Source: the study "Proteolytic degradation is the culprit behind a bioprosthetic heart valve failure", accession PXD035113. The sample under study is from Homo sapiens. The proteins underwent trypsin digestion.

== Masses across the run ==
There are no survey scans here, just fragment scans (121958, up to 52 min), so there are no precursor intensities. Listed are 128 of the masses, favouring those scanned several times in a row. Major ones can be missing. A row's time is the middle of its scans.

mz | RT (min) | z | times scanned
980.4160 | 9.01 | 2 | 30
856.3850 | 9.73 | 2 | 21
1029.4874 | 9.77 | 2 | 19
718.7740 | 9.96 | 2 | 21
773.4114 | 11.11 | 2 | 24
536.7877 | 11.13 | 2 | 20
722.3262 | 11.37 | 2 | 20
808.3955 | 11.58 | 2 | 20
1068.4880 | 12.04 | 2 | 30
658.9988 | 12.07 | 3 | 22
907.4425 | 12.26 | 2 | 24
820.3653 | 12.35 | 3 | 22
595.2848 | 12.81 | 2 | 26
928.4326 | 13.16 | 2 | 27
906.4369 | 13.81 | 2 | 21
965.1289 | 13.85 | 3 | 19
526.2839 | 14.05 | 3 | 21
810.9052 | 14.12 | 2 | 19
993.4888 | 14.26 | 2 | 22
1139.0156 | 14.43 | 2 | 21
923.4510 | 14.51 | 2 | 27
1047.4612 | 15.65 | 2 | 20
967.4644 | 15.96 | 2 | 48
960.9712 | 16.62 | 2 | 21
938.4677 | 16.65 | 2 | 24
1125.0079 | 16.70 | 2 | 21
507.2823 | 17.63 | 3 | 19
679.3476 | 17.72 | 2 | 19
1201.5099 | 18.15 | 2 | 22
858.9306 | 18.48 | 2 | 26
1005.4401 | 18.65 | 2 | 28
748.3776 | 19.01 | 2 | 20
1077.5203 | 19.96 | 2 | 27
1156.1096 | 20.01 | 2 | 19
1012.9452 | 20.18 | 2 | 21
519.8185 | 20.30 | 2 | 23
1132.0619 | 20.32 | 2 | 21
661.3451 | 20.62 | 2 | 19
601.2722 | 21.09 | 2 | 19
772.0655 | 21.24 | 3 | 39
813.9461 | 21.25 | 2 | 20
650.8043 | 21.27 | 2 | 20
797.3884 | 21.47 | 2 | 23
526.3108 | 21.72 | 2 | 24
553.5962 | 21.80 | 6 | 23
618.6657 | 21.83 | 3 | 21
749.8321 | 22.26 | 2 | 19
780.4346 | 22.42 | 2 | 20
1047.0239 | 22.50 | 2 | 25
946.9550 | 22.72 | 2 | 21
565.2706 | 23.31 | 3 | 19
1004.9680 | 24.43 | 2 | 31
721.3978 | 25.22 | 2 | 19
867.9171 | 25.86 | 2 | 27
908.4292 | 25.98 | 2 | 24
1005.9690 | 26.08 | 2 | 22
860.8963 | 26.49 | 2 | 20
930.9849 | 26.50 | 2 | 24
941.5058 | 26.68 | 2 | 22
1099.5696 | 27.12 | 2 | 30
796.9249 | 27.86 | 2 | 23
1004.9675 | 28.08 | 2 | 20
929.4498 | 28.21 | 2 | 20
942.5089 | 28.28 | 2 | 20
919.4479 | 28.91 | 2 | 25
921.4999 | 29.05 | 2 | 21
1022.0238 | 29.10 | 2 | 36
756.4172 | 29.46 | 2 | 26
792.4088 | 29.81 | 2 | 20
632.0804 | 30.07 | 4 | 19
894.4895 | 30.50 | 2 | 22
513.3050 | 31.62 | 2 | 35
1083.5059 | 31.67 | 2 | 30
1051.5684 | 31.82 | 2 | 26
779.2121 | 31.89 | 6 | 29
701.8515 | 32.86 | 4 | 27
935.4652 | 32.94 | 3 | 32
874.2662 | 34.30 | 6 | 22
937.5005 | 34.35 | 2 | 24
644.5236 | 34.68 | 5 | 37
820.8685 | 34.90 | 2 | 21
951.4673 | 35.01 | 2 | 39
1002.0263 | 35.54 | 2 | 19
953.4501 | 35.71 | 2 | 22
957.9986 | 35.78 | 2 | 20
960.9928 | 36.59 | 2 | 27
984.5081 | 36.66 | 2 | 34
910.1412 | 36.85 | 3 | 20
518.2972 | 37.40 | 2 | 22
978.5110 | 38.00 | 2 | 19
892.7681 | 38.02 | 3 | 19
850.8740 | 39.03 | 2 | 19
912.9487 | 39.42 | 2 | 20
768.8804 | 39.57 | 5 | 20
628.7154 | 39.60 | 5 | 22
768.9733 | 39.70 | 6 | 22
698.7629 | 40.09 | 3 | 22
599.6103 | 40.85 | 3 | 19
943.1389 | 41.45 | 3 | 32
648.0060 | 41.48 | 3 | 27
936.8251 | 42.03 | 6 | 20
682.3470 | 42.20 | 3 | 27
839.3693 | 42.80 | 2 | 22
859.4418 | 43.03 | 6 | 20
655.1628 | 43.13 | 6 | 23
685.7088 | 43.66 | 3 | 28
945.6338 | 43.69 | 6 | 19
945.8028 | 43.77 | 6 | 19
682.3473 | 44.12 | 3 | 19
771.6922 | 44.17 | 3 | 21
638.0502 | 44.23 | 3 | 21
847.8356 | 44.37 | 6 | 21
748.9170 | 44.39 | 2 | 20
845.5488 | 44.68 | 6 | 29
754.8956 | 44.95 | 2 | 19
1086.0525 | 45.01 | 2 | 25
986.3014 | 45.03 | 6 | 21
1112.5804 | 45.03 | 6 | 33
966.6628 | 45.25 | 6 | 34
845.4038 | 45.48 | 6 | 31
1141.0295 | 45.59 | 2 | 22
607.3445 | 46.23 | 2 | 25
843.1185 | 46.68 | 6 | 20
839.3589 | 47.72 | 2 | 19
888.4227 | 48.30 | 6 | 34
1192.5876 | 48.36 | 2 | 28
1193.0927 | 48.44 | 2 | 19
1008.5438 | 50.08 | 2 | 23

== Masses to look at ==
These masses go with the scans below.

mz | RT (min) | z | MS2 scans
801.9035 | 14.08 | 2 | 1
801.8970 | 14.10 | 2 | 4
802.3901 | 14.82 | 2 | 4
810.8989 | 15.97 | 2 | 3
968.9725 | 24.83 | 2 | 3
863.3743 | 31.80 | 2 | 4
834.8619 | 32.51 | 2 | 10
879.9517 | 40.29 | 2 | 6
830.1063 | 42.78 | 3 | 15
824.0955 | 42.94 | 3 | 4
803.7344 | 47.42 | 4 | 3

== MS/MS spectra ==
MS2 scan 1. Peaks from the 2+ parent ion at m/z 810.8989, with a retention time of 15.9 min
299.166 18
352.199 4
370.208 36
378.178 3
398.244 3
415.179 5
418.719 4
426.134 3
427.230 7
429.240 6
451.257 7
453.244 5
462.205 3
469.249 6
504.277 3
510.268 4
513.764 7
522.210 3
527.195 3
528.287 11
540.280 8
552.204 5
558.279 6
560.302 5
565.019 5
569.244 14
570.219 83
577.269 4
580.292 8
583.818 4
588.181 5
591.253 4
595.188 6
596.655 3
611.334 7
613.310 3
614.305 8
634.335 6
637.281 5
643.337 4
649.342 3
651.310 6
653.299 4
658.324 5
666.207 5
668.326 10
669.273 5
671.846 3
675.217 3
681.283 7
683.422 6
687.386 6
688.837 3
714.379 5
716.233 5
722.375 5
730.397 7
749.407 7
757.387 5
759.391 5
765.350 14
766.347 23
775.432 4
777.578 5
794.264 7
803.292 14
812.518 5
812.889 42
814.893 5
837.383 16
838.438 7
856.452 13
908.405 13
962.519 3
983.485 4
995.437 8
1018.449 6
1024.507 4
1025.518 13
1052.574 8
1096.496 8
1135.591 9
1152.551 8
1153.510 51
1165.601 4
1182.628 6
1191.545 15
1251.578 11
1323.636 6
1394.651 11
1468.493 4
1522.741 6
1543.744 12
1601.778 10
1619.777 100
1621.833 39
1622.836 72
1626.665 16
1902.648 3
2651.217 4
Call: VQAAVGTSAAPVPSDNH
Conf.: probable, 90%
Identified fragments: 370.208 [b4], 299.166 [b3], 765.350 [y7], 856.452 [b10], 1251.578 [y13], 1052.574 [b12], 838.438 [b10-H2O], 552.204 [y5-NH3], 714.379 [b8], 352.199 [b4-H2O], 653.299 [y14-NH3^2+]

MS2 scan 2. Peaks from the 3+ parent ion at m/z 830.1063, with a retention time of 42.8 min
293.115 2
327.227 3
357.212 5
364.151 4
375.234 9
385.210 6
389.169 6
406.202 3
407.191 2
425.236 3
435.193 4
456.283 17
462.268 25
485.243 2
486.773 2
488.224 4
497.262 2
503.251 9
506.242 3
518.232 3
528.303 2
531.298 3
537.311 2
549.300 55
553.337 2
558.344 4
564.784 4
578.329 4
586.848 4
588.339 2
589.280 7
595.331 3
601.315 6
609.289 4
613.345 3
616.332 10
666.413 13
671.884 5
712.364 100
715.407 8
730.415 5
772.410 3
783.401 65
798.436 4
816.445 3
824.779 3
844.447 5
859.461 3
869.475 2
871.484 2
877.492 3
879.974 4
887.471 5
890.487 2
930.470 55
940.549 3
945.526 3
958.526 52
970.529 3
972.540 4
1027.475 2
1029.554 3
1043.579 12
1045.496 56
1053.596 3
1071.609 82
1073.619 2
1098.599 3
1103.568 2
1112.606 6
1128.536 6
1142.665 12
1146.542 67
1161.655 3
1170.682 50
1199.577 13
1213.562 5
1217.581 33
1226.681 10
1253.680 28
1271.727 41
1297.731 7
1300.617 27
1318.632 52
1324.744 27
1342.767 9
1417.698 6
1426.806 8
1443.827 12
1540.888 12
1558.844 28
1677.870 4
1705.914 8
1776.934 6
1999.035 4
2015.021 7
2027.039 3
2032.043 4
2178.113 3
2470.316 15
Call: VKVEPLYELVTATDFAYSSTVR
Conf.: secure, 99%
Identified fragments: 712.364 [y6], 1071.609 [b9], 1146.542 [y10], 783.401 [y7], 1045.496 [y9], 549.300 [y5], 930.470 [y8], 1318.632 [y12], 958.526 [b8], 1170.682 [b10], 1271.727 [b11], 1217.581 [y11], 1558.844 [b14], 1324.744 [b12-H2O], 1300.617 [y12-H2O], 462.268 [y4], 456.283 [b4], 666.413 [b6], 1199.577 [y11-H2O], 616.332 [int. PLYEL], 1342.767 [b12], 503.251 [int. EPLY], 375.234 [y3], 1705.914 [b15], 715.407 [int. PLYELV], 2015.021 [y18-H2O], 1417.698 [y13], 1776.934 [b16], 1128.536 [y10-H2O], 389.169 [int. TATD], 671.884 [b12^2+], 357.212 [int. KVE], 844.447 [b15-H2O^2+], 879.974 [b16-H2O^2+], 364.151 [int. TDF], 609.289 [y11^2+], 1999.035 [a18], 2027.039 [b18], 1053.596 [b9-H2O], 553.337 [b5], 293.115 [int. YE]

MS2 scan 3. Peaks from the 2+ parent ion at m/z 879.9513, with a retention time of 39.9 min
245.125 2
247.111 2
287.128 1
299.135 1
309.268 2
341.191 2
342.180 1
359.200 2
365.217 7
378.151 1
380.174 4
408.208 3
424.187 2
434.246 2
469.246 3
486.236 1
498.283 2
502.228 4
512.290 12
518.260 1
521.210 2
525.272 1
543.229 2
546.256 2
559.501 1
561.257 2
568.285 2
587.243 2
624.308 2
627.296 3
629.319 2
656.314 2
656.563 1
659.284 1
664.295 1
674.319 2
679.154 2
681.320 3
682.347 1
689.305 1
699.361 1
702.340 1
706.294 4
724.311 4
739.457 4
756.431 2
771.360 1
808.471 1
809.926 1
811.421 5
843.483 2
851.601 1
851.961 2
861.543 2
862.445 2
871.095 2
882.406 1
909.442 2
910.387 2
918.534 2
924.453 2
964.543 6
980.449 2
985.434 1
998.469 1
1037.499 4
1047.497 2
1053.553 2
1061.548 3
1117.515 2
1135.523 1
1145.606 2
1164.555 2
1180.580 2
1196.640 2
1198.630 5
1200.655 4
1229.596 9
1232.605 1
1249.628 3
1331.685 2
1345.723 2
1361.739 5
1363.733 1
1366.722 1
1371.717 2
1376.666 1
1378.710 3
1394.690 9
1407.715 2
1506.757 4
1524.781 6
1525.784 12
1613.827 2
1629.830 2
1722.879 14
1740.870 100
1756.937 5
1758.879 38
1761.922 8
Call: unassigned

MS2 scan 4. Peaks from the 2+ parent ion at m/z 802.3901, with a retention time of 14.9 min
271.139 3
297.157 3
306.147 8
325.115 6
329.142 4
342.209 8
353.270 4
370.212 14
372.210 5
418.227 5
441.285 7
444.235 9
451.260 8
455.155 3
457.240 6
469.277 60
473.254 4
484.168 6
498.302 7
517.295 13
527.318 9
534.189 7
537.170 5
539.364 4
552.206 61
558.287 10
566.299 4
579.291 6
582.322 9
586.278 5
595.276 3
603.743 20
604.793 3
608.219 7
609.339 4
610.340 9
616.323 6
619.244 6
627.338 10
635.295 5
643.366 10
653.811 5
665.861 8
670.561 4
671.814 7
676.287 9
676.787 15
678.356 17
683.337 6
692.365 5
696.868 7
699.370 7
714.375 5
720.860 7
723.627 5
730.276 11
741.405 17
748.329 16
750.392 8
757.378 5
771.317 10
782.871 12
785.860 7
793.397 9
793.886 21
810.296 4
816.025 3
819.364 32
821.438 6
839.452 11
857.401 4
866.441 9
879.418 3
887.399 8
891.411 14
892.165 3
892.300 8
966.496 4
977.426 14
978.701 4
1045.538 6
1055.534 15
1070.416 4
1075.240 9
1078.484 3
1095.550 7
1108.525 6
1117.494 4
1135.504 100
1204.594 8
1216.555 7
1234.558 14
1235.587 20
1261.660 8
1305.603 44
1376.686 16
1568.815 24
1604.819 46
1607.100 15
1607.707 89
Relative to scan 1, this peptide measures about 17.02 Da lighter. Shared peaks include scan 1's b4 and b8. Shifted by that mass: scan 1's y7 to 748.329, y13 to 1234.558.
Call: VQAAVGTSAAPVPSDN[Ammonia-loss]H
Conf.: favoured, 70%
Other candidates: something unlisted [outside chance, 30%]
Identified fragments: 1135.504 [y12], 552.206 [y5], 469.277 [b5], 1305.603 [y14], 819.364 [y8], 793.886 [p-NH3^2+], 748.329 [y7], 370.212 [b4], 1234.558 [y13], 977.426 [y10], 627.338 [b7], 793.397 [p-H2O^2+], 451.260 [b5-H2O], 441.285 [a5], 1216.555 [y13-H2O], 534.189 [y5-H2O], 714.375 [b8], 1117.494 [y12-H2O], 609.339 [b7-H2O], 1078.484 [y11], 271.139 [int. QAA], 455.155 [y4]

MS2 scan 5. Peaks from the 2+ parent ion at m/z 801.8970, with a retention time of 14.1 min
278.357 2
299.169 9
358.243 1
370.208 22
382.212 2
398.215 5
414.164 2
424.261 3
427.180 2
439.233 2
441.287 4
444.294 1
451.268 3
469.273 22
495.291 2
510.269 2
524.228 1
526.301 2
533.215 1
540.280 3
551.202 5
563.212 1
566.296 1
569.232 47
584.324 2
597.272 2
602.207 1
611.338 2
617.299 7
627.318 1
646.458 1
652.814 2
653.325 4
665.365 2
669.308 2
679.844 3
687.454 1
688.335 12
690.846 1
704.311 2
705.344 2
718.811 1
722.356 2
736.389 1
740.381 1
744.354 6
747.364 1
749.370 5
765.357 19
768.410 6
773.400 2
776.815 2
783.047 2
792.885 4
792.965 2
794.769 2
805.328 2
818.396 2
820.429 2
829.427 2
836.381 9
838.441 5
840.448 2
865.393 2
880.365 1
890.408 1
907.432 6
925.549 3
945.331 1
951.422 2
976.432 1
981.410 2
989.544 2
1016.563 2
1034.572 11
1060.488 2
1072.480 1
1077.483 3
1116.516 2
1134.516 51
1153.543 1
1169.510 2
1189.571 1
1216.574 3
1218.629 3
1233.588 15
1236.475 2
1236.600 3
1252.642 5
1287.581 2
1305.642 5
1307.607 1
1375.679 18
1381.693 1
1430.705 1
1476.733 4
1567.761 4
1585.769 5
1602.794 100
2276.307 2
Relative to scan 1, the neutral mass is about 18.00 Da lighter. The peaks in common include that scan's b3, b4 and y7. Shifted by that mass: that scan's b10 to 838.441, b12 to 1034.572, y13 to 1233.588.
Call: VQAAVGTS[Dehydrated]AAPVPSDNH
Conf.: uncertain, 55%
Other candidates: VQAAVGT[Dehydrated]SAAPVPSDNH [outside chance, 35%]
The peaks do not settle the modification site.
Identified fragments under the best match: 1602.794 [p], 1134.516 [y12], 569.232 [y5], 469.273 [b5], 370.208 [b4], 765.357 [y7], 1375.679 [y15], 1233.588 [y13], 688.335 [y15^2+], 1034.572 [b12], 299.169 [b3], 836.381 [y8], 617.299 [y13^2+], 907.432 [y9], 838.441 [b10], 792.885 [p-H2O^2+], 451.268 [b5-H2O], 1077.483 [y11], 1218.629 [b14], 1216.574 [y13-NH3], 1287.581 [y14-NH3], 414.164 [int. PSDN], 1116.516 [y12-H2O], 820.429 [b10-H2O], 526.301 [b6], 652.814 [y14^2+], 1060.488 [y11-NH3], 1016.563 [b12-H2O], 890.408 [y9-NH3], 1430.705 [b16-NH3], 976.432 [y10]

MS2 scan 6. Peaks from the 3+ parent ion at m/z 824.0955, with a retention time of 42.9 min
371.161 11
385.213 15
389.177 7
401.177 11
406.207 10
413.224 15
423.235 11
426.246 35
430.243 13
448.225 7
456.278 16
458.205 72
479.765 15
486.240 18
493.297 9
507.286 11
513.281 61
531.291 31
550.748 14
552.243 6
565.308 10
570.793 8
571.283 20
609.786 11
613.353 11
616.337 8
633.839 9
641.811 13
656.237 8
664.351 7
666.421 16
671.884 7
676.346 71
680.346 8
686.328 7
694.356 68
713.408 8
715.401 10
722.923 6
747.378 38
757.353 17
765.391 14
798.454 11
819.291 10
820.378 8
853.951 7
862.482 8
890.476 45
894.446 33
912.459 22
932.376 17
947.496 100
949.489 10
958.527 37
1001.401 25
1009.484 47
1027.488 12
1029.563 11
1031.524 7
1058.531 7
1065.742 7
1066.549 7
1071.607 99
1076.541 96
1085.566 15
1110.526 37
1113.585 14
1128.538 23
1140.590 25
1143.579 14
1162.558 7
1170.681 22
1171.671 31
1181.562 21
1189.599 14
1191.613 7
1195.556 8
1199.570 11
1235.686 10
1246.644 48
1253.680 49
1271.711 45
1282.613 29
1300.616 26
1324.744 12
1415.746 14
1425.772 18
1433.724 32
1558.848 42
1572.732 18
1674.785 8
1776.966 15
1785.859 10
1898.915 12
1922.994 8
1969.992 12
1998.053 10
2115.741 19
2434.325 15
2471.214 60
Call: VKVEPLYELVTATDFAYSST[Dehydrated]VR
Conf.: uncertain, 40%
Other candidates: VKVEPLYELVTATDFAYSS[Dehydrated]TVR [outside chance, 35%]; VKVEPLYELVTATDFAYS[Dehydrated]STVR [outside chance, 15%]
The peaks do not settle the modification site.
Identified fragments under the best match: 1071.607 [b9], 676.346 [y6-H2O], 694.356 [y6], 513.281 [y5-H2O], 1009.484 [y9-H2O], 1271.711 [b11], 1558.848 [b14], 747.378 [y7-H2O], 958.527 [b8], 1110.526 [y10-H2O], 426.246 [y4-H2O], 894.446 [y8-H2O], 531.291 [y5], 1282.613 [y12-H2O], 1300.616 [y12], 1128.538 [y10], 1170.681 [b10], 912.459 [y8], 1181.562 [y11-H2O], 456.278 [b4], 666.421 [b6], 479.765 [b8^2+], 1776.966 [b16], 765.391 [y7], 641.811 [y12-H2O^2+], 1027.488 [y9], 1324.744 [b12-H2O], 1199.570 [y11], 715.401 [int. PLYELV], 713.408 [b13-H2O^2+], 616.337 [int. PLYEL], 1922.994 [b17-NH3], 671.884 [b12^2+], 448.225 [y8-NH3^2+]

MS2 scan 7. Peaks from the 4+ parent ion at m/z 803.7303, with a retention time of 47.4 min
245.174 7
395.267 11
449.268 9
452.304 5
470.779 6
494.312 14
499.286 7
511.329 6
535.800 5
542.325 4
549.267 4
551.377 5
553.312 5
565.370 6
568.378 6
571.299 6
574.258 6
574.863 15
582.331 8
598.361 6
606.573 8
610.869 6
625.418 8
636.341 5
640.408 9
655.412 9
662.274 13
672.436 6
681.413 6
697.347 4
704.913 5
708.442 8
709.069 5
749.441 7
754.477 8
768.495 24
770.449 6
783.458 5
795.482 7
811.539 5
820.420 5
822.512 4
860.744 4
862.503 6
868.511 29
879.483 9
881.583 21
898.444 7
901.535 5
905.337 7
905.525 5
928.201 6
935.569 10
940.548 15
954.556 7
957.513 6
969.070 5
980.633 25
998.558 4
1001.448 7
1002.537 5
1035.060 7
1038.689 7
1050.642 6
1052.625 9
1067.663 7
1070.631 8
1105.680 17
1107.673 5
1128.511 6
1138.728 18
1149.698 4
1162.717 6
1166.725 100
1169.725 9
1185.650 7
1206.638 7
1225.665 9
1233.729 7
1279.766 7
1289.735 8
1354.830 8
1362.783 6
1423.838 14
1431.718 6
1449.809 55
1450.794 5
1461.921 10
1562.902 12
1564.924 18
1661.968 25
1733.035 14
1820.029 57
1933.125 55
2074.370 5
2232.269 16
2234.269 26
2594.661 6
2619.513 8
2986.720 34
Call: ILSVK[Carbamidomethyl]GLLVGEILSAVLSQEGINILTHLPK
Conf.: uncertain, 55%
Other candidates: [Carbamidomethyl]-ILSVKGLLVGEILSAVLSQEGINILTHLPK [outside chance, 10%]; something unlisted [outside chance, 35%]
The peaks do not settle the modification site.
Identified fragments under the best match: 1166.725 [b11], 1820.029 [y17], 1933.125 [y18], 1449.809 [y13], 1661.968 [y15], 768.495 [b7], 881.583 [b8], 1138.728 [a11], 1105.680 [y10], 2232.269 [y21], 574.863 [b11-H2O^2+], 494.312 [y4], 1562.902 [y14], 395.267 [b4-H2O], 935.569 [y8], 1461.921 [b14-H2O], 640.408 [b12^2+], 655.412 [b6], 708.442 [y6], 1362.783 [y12], 1149.698 [b11-NH3]

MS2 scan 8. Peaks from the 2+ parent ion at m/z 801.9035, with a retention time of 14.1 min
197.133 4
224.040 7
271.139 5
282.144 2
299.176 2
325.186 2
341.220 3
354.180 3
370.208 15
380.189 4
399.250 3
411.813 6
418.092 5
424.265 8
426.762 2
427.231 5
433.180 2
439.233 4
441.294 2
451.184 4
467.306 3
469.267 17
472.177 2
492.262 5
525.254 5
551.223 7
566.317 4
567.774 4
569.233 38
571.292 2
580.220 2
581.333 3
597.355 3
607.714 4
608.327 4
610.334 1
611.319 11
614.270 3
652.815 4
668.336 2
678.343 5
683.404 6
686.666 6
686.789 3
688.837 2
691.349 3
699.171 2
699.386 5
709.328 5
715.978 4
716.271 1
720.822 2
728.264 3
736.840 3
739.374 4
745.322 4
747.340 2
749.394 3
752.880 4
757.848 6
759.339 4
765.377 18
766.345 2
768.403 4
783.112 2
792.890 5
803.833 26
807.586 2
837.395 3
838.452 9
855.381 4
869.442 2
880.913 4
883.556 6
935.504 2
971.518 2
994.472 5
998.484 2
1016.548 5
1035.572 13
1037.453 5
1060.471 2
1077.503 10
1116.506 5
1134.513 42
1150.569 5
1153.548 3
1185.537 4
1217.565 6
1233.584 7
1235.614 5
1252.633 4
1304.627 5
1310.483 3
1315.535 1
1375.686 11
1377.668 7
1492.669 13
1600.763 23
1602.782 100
Compared with scan 1, this peptide measures about 17.99 Da lighter. The peaks in common include that scan's b4. Shifted by that mass: scan 1's b10 to 838.452, y13 to 1233.584.
Call: VQAAVGT[Dehydrated]SAAPVPSDNH
Conf.: probable, 85%
Other candidates: something unlisted [outside chance, 15%]
Identified fragments: 1602.782 [p], 1134.513 [y12], 569.233 [y5], 370.208 [b4], 1375.686 [y15], 1077.503 [y11], 838.452 [b10], 1233.584 [y13], 551.223 [y5-H2O], 271.139 [int. QAA], 1116.506 [y12-H2O], 994.472 [y10], 1304.627 [y14], 1016.548 [b12-H2O], 792.890 [p-H2O^2+], 652.815 [y14^2+], 749.394 [b9-H2O], 935.504 [b11], 747.340 [y7-H2O], 1060.471 [y11-NH3], 472.177 [y4], 299.176 [b3], 282.144 [b3-NH3]

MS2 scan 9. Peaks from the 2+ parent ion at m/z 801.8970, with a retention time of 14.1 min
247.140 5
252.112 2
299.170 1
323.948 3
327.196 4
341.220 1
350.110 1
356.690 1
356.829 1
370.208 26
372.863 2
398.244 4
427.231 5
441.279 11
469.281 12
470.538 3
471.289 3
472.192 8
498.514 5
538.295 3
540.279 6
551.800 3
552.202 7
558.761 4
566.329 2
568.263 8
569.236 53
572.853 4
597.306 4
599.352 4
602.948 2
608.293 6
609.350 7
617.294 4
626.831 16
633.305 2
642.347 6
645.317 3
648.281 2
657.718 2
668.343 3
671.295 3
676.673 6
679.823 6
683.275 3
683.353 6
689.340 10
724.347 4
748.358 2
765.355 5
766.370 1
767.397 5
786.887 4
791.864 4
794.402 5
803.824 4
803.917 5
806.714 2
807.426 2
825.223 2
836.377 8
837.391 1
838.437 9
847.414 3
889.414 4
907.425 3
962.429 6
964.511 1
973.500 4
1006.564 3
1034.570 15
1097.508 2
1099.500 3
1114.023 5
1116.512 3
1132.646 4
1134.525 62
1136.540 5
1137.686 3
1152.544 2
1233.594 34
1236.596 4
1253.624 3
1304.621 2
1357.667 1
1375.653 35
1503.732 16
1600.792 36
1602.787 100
Call: VQAAVGT[Dehydrated]SAAPVPSDNH
Conf.: uncertain, 45%
Other candidates: VQAAVGTS[Dehydrated]AAPVPSDNH [uncertain, 40%]
The peaks do not settle the modification site.
Identified fragments under the best match: 1602.787 [p], 1134.525 [y12], 569.236 [y5], 1375.653 [y15], 1233.594 [y13], 370.208 [b4], 1503.732 [y16], 1034.570 [b12], 469.281 [b5], 441.279 [a5], 838.437 [b10], 836.377 [y8], 552.202 [y5-NH3], 608.293 [y13-H2O^2+], 679.823 [y15-NH3^2+], 765.355 [y7], 767.397 [b9], 558.761 [y12-H2O^2+], 617.294 [y13^2+], 889.414 [y9-H2O], 1116.512 [y12-H2O], 907.425 [y9], 1006.564 [a12], 1304.621 [y14], 299.170 [b3], 1357.667 [y15-H2O]

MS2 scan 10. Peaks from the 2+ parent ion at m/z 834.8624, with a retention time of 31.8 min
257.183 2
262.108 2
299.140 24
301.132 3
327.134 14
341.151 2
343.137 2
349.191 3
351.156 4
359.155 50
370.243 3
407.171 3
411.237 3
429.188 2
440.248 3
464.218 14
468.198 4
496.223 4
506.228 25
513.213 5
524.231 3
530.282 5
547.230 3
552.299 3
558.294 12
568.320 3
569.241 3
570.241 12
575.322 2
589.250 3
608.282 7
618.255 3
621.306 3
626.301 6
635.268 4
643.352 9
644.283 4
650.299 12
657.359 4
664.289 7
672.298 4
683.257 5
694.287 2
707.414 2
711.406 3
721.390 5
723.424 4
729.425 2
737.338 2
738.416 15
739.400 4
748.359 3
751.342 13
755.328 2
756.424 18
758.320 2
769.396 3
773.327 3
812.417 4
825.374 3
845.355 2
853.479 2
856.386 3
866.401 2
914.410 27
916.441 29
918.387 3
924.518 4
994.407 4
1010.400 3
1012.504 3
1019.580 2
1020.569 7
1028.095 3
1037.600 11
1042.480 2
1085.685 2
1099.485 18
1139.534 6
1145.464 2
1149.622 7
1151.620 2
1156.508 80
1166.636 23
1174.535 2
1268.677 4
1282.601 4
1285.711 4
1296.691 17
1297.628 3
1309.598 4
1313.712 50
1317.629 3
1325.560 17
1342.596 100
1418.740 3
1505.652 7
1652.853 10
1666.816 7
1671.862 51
Call: YYWGGQYTWDMAK
Conf.: secure, 99%
Identified fragments: 1342.596 [y11], 1156.508 [y10], 914.410 [y7], 299.140 [a2], 1099.485 [y9], 1325.560 [y11-NH3], 327.134 [b2], 464.218 [y4], 751.342 [y6], 650.299 [y5], 570.241 [b4], 1505.652 [y12], 513.213 [b3], 918.387 [b7], 407.171 [int. YWG], 349.191 [y3], 301.132 [int. WGG], 755.328 [b6], 1042.480 [y8], 429.188 [int. WGGQ]

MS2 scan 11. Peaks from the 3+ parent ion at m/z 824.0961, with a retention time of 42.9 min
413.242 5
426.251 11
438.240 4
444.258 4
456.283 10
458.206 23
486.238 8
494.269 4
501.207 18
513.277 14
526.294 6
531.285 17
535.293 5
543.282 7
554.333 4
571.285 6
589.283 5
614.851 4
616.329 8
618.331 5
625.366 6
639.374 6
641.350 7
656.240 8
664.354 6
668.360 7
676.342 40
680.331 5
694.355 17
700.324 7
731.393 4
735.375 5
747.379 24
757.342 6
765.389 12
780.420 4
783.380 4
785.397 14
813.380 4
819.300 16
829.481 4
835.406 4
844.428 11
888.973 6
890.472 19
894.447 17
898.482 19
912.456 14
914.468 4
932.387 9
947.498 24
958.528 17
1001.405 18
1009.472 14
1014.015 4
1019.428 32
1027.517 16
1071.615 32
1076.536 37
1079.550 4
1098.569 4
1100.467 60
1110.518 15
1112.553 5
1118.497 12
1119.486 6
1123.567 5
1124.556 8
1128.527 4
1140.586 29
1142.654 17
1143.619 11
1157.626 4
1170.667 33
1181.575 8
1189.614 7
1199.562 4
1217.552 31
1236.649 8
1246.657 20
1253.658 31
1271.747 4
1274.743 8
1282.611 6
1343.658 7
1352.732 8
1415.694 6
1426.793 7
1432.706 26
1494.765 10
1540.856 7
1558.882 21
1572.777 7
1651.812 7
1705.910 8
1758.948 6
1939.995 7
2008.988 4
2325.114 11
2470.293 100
Call: VKVEPLYELVTATDFAYSST[Dehydrated]VR
Conf.: uncertain, 45%
Other candidates: VKVEPLYELVTATDFAYSS[Dehydrated]TVR [uncertain, 40%]; something unlisted [outside chance, 15%]
The peaks do not settle the modification site.
Identified fragments under the best match: 2470.293 [p], 676.342 [y6-H2O], 1170.667 [b10], 1071.615 [b9], 747.379 [y7-H2O], 531.285 [y5], 694.355 [y6], 894.447 [y8-H2O], 958.528 [b8], 1110.518 [y10-H2O], 513.277 [y5-H2O], 912.456 [y8], 1009.472 [y9-H2O], 765.389 [y7], 426.251 [y4-H2O], 456.283 [b4], 1494.765 [y14-H2O], 1181.575 [y11-H2O], 616.329 [int. PLYEL], 1705.910 [b15], 1426.793 [b13-NH3], 1540.856 [b14-H2O], 1939.995 [b17], 1282.611 [y12-H2O], 888.973 [b16^2+], 1758.948 [b16-H2O], 829.481 [b7], 1128.527 [y10], 444.258 [y4], 1014.015 [b18^2+], 2008.988 [b18-H2O], 1199.562 [y11], 1271.747 [b11]

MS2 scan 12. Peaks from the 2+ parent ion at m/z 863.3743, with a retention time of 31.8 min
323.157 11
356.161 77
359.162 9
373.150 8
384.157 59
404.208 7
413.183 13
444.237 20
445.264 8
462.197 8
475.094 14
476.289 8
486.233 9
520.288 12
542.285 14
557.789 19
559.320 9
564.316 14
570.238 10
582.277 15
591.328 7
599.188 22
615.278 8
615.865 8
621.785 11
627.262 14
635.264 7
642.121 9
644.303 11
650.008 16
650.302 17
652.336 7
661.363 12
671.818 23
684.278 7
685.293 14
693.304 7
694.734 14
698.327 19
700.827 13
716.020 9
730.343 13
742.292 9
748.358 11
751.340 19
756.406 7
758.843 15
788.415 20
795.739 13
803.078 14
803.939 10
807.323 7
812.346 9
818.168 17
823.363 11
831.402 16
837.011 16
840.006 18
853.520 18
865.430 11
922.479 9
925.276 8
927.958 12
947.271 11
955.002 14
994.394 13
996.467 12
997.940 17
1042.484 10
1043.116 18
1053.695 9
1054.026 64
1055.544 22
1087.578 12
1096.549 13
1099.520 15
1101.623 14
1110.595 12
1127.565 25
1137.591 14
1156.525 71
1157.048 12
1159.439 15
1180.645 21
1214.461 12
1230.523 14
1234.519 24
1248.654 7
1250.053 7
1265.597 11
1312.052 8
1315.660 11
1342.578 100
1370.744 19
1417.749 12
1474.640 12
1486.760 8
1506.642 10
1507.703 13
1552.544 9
Against scan 10, this peptide measures about 57.02 Da heavier. Shared peaks include that scan's y5, y6, y8, y10 and y11. Shifted by that mass: that scan's b2 to 384.157, b3 to 570.238, b4 to 627.262, b6 to 812.346.
Call: [Carbamidomethyl]-YYWGGQYTWDMAK
Conf.: favoured, 75%
Other candidates: something unlisted [outside chance, 25%]
Identified fragments: 1342.578 [y11], 356.161 [a2], 1156.525 [y10], 384.157 [b2], 751.340 [y6], 650.302 [y5], 627.262 [b4], 1042.484 [y8], 570.238 [b3], 812.346 [b6], 684.278 [b5]

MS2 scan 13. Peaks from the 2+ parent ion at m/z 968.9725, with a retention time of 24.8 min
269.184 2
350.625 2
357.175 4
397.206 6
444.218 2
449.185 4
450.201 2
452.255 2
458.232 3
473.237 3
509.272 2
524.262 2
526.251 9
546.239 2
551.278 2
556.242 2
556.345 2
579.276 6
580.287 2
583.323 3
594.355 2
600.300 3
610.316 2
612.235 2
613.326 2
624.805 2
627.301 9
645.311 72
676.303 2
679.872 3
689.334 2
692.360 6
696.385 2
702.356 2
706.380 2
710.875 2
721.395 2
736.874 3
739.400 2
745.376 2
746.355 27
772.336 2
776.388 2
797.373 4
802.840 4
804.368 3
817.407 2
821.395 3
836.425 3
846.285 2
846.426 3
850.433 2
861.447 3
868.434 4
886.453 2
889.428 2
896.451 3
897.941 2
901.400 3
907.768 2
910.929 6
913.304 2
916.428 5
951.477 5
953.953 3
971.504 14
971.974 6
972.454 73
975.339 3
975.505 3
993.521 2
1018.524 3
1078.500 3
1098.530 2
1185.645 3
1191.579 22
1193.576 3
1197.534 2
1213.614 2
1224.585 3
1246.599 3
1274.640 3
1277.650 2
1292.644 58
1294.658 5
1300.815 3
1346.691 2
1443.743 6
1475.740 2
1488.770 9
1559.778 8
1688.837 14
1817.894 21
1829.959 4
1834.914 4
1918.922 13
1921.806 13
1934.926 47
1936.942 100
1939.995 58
Call: AYKSELEEQLTPVAEET
Conf.: secure, 99%
Identified fragments: 1936.942 [p], 645.311 [y6], 1292.644 [b11], 746.355 [y7], 1191.579 [b10], 1817.894 [b16], 1688.837 [b15], 1488.770 [b13], 526.251 [int. PVAEE], 627.301 [y6-H2O], 1559.778 [b14], 397.206 [int. PVAE], 692.360 [b6], 579.276 [b5], 449.185 [y4], 836.425 [b15-NH3^2+], 821.395 [b7], 804.368 [b7-NH3], 1274.640 [b11-H2O], 1078.500 [b9], 551.278 [a5], 1098.530 [y10-H2O]

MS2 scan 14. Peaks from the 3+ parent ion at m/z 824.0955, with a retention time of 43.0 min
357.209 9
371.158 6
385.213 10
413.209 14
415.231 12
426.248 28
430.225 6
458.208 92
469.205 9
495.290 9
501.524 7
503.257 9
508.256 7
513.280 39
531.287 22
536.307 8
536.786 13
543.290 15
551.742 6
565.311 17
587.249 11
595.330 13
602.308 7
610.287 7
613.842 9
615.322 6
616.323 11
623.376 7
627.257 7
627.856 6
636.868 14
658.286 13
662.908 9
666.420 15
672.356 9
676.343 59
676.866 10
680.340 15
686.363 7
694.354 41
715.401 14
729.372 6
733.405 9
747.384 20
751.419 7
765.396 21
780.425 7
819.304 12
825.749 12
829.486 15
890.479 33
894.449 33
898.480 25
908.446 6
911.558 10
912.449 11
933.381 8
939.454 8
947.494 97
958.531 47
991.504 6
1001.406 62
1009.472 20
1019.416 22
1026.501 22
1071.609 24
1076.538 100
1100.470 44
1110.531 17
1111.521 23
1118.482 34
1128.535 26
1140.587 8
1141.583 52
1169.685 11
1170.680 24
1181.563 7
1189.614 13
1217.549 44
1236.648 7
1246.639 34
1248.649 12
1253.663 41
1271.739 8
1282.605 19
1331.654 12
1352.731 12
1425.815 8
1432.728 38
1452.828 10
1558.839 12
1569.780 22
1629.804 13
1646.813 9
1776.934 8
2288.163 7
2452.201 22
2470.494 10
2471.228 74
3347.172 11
Call: VKVEPLYELVTATDFAYSST[Dehydrated]VR
Conf.: uncertain, 40%
Other candidates: VKVEPLYELVTATDFAYSS[Dehydrated]TVR [outside chance, 35%]; VKVEPLYELVTATDFAYS[Dehydrated]STVR [outside chance, 10%]
The peaks do not settle the modification site.
Identified fragments under the best match: 676.343 [y6-H2O], 958.531 [b8], 694.354 [y6], 513.280 [y5-H2O], 894.449 [y8-H2O], 426.248 [y4-H2O], 1128.535 [y10], 1170.680 [b10], 1071.609 [b9], 1111.521 [y10-NH3], 531.287 [y5], 765.396 [y7], 1009.472 [y9-H2O], 747.384 [y7-H2O], 1282.605 [y12-H2O], 1110.531 [y10-H2O], 829.486 [b7], 666.420 [b6], 715.401 [int. PLYELV], 1558.839 [b14], 912.449 [y8], 1776.934 [b16], 1425.815 [b13-H2O], 1271.739 [b11], 536.307 [b9^2+], 1181.563 [y11-H2O], 627.856 [b11-NH3^2+]

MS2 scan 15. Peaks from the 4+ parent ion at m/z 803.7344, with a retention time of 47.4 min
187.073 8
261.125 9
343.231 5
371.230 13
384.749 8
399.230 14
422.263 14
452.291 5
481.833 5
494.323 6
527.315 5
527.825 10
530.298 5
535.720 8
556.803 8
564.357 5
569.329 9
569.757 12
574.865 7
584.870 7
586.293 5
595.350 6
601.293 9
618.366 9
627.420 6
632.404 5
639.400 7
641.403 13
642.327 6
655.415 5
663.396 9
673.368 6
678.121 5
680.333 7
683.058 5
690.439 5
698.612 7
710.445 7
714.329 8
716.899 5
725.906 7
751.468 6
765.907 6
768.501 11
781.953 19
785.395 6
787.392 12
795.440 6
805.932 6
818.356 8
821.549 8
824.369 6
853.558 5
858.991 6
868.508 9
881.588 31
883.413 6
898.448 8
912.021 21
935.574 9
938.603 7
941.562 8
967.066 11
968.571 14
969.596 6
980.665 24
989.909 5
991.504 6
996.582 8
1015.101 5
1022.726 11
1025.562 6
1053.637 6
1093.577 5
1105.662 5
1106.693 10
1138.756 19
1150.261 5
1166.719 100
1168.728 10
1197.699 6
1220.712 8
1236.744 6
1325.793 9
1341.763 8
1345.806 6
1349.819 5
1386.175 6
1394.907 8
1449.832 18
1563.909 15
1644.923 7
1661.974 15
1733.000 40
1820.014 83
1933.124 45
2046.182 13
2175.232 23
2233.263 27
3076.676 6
Call: [Carbamidomethyl]-ILSVKGLLVGEILSAVLSQEGINILTHLPK
Conf.: favoured, 75%
Other candidates: something unlisted [outside chance, 25%]
Identified fragments: 1166.719 [b11], 1820.014 [y17], 1933.124 [y18], 1733.000 [y16], 881.588 [b8], 980.665 [b9], 2175.232 [y20], 781.953 [y14^2+], 1449.832 [y13], 1661.974 [y15], 371.230 [b3], 2046.182 [y19], 967.066 [y18^2+], 768.501 [b7], 935.574 [y8], 187.073 [int. GE], 384.749 [b7^2+], 1644.923 [y15-NH3], 574.865 [b11-H2O^2+], 751.468 [b7-NH3], 673.368 [y12-NH3^2+], 595.350 [y5], 627.420 [a6], 1015.101 [y19-NH3^2+], 655.415 [b6], 690.439 [y6-H2O], 716.899 [y13-NH3^2+], 481.833 [b9-H2O^2+], 1105.662 [y10], 452.291 [b4-H2O], 343.231 [a3]

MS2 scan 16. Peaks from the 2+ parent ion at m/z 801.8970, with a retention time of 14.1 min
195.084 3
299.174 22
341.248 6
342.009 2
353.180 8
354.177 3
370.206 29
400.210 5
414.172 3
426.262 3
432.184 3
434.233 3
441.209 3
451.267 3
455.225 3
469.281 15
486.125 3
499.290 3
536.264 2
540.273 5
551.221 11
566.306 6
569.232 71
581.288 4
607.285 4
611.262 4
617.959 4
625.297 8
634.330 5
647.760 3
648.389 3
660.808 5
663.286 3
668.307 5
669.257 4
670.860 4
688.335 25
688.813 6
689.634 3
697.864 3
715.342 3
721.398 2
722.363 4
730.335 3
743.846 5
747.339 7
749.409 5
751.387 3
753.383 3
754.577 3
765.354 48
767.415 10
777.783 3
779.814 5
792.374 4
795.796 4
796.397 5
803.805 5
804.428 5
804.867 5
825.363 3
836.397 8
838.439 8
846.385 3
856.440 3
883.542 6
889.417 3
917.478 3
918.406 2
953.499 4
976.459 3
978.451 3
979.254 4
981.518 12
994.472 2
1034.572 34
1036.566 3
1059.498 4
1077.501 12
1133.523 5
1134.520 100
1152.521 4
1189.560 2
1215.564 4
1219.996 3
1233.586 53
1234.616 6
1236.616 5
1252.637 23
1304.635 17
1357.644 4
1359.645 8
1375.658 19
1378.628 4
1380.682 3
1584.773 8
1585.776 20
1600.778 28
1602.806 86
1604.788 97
The same precursor as scan 8 and at about the same time. Shared peaks include that scan's b10, y5, y10, y11, y12, y13, y14 and y15.
Call: VQAAVGT[Dehydrated]SAAPVPSDNH
Conf.: favoured, 75%
Other candidates: VQAAVGTS[Dehydrated]AAPVPSDNH [outside chance, 15%]
The peaks do not settle the modification site.
Identified fragments under the best match: 1134.520 [y12], 569.232 [y5], 1233.586 [y13], 765.354 [y7], 1034.572 [b12], 370.206 [b4], 688.335 [y15^2+], 299.174 [b3], 1375.658 [y15], 1304.635 [y14], 469.281 [b5], 1077.501 [y11], 551.221 [y5-H2O], 767.415 [b9], 353.180 [b4-NH3], 836.397 [y8], 838.439 [b10], 747.339 [y7-H2O], 743.846 [y16-NH3^2+], 668.307 [y6], 749.409 [b9-H2O], 1357.644 [y15-H2O], 1215.564 [y13-H2O], 1059.498 [y11-H2O], 917.478 [b11-H2O], 889.417 [y9-H2O], 976.459 [y10-H2O], 451.267 [b5-H2O], 994.472 [y10]

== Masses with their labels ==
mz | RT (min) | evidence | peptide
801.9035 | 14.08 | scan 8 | VQAAVGT[Dehydrated]SAAPVPSDNH
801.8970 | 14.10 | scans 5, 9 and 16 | VQAAVGT[Dehydrated]SAAPVPSDNH (site uncertain)
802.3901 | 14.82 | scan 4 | VQAAVGTSAAPVPSDN[Ammonia-loss]H (uncertain)
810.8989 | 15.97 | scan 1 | VQAAVGTSAAPVPSDNH
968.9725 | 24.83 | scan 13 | AYKSELEEQLTPVAEET
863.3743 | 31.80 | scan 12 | [Carbamidomethyl]-YYWGGQYTWDMAK (uncertain)
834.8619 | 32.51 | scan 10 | YYWGGQYTWDMAK
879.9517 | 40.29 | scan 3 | not assigned
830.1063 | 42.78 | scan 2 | VKVEPLYELVTATDFAYSSTVR
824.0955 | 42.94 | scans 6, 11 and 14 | VKVEPLYELVTATDFAYSST[Dehydrated]VR (site uncertain)
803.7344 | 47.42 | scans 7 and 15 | [Carbamidomethyl]-ILSVKGLLVGEILSAVLSQEGINILTHLPK (uncertain)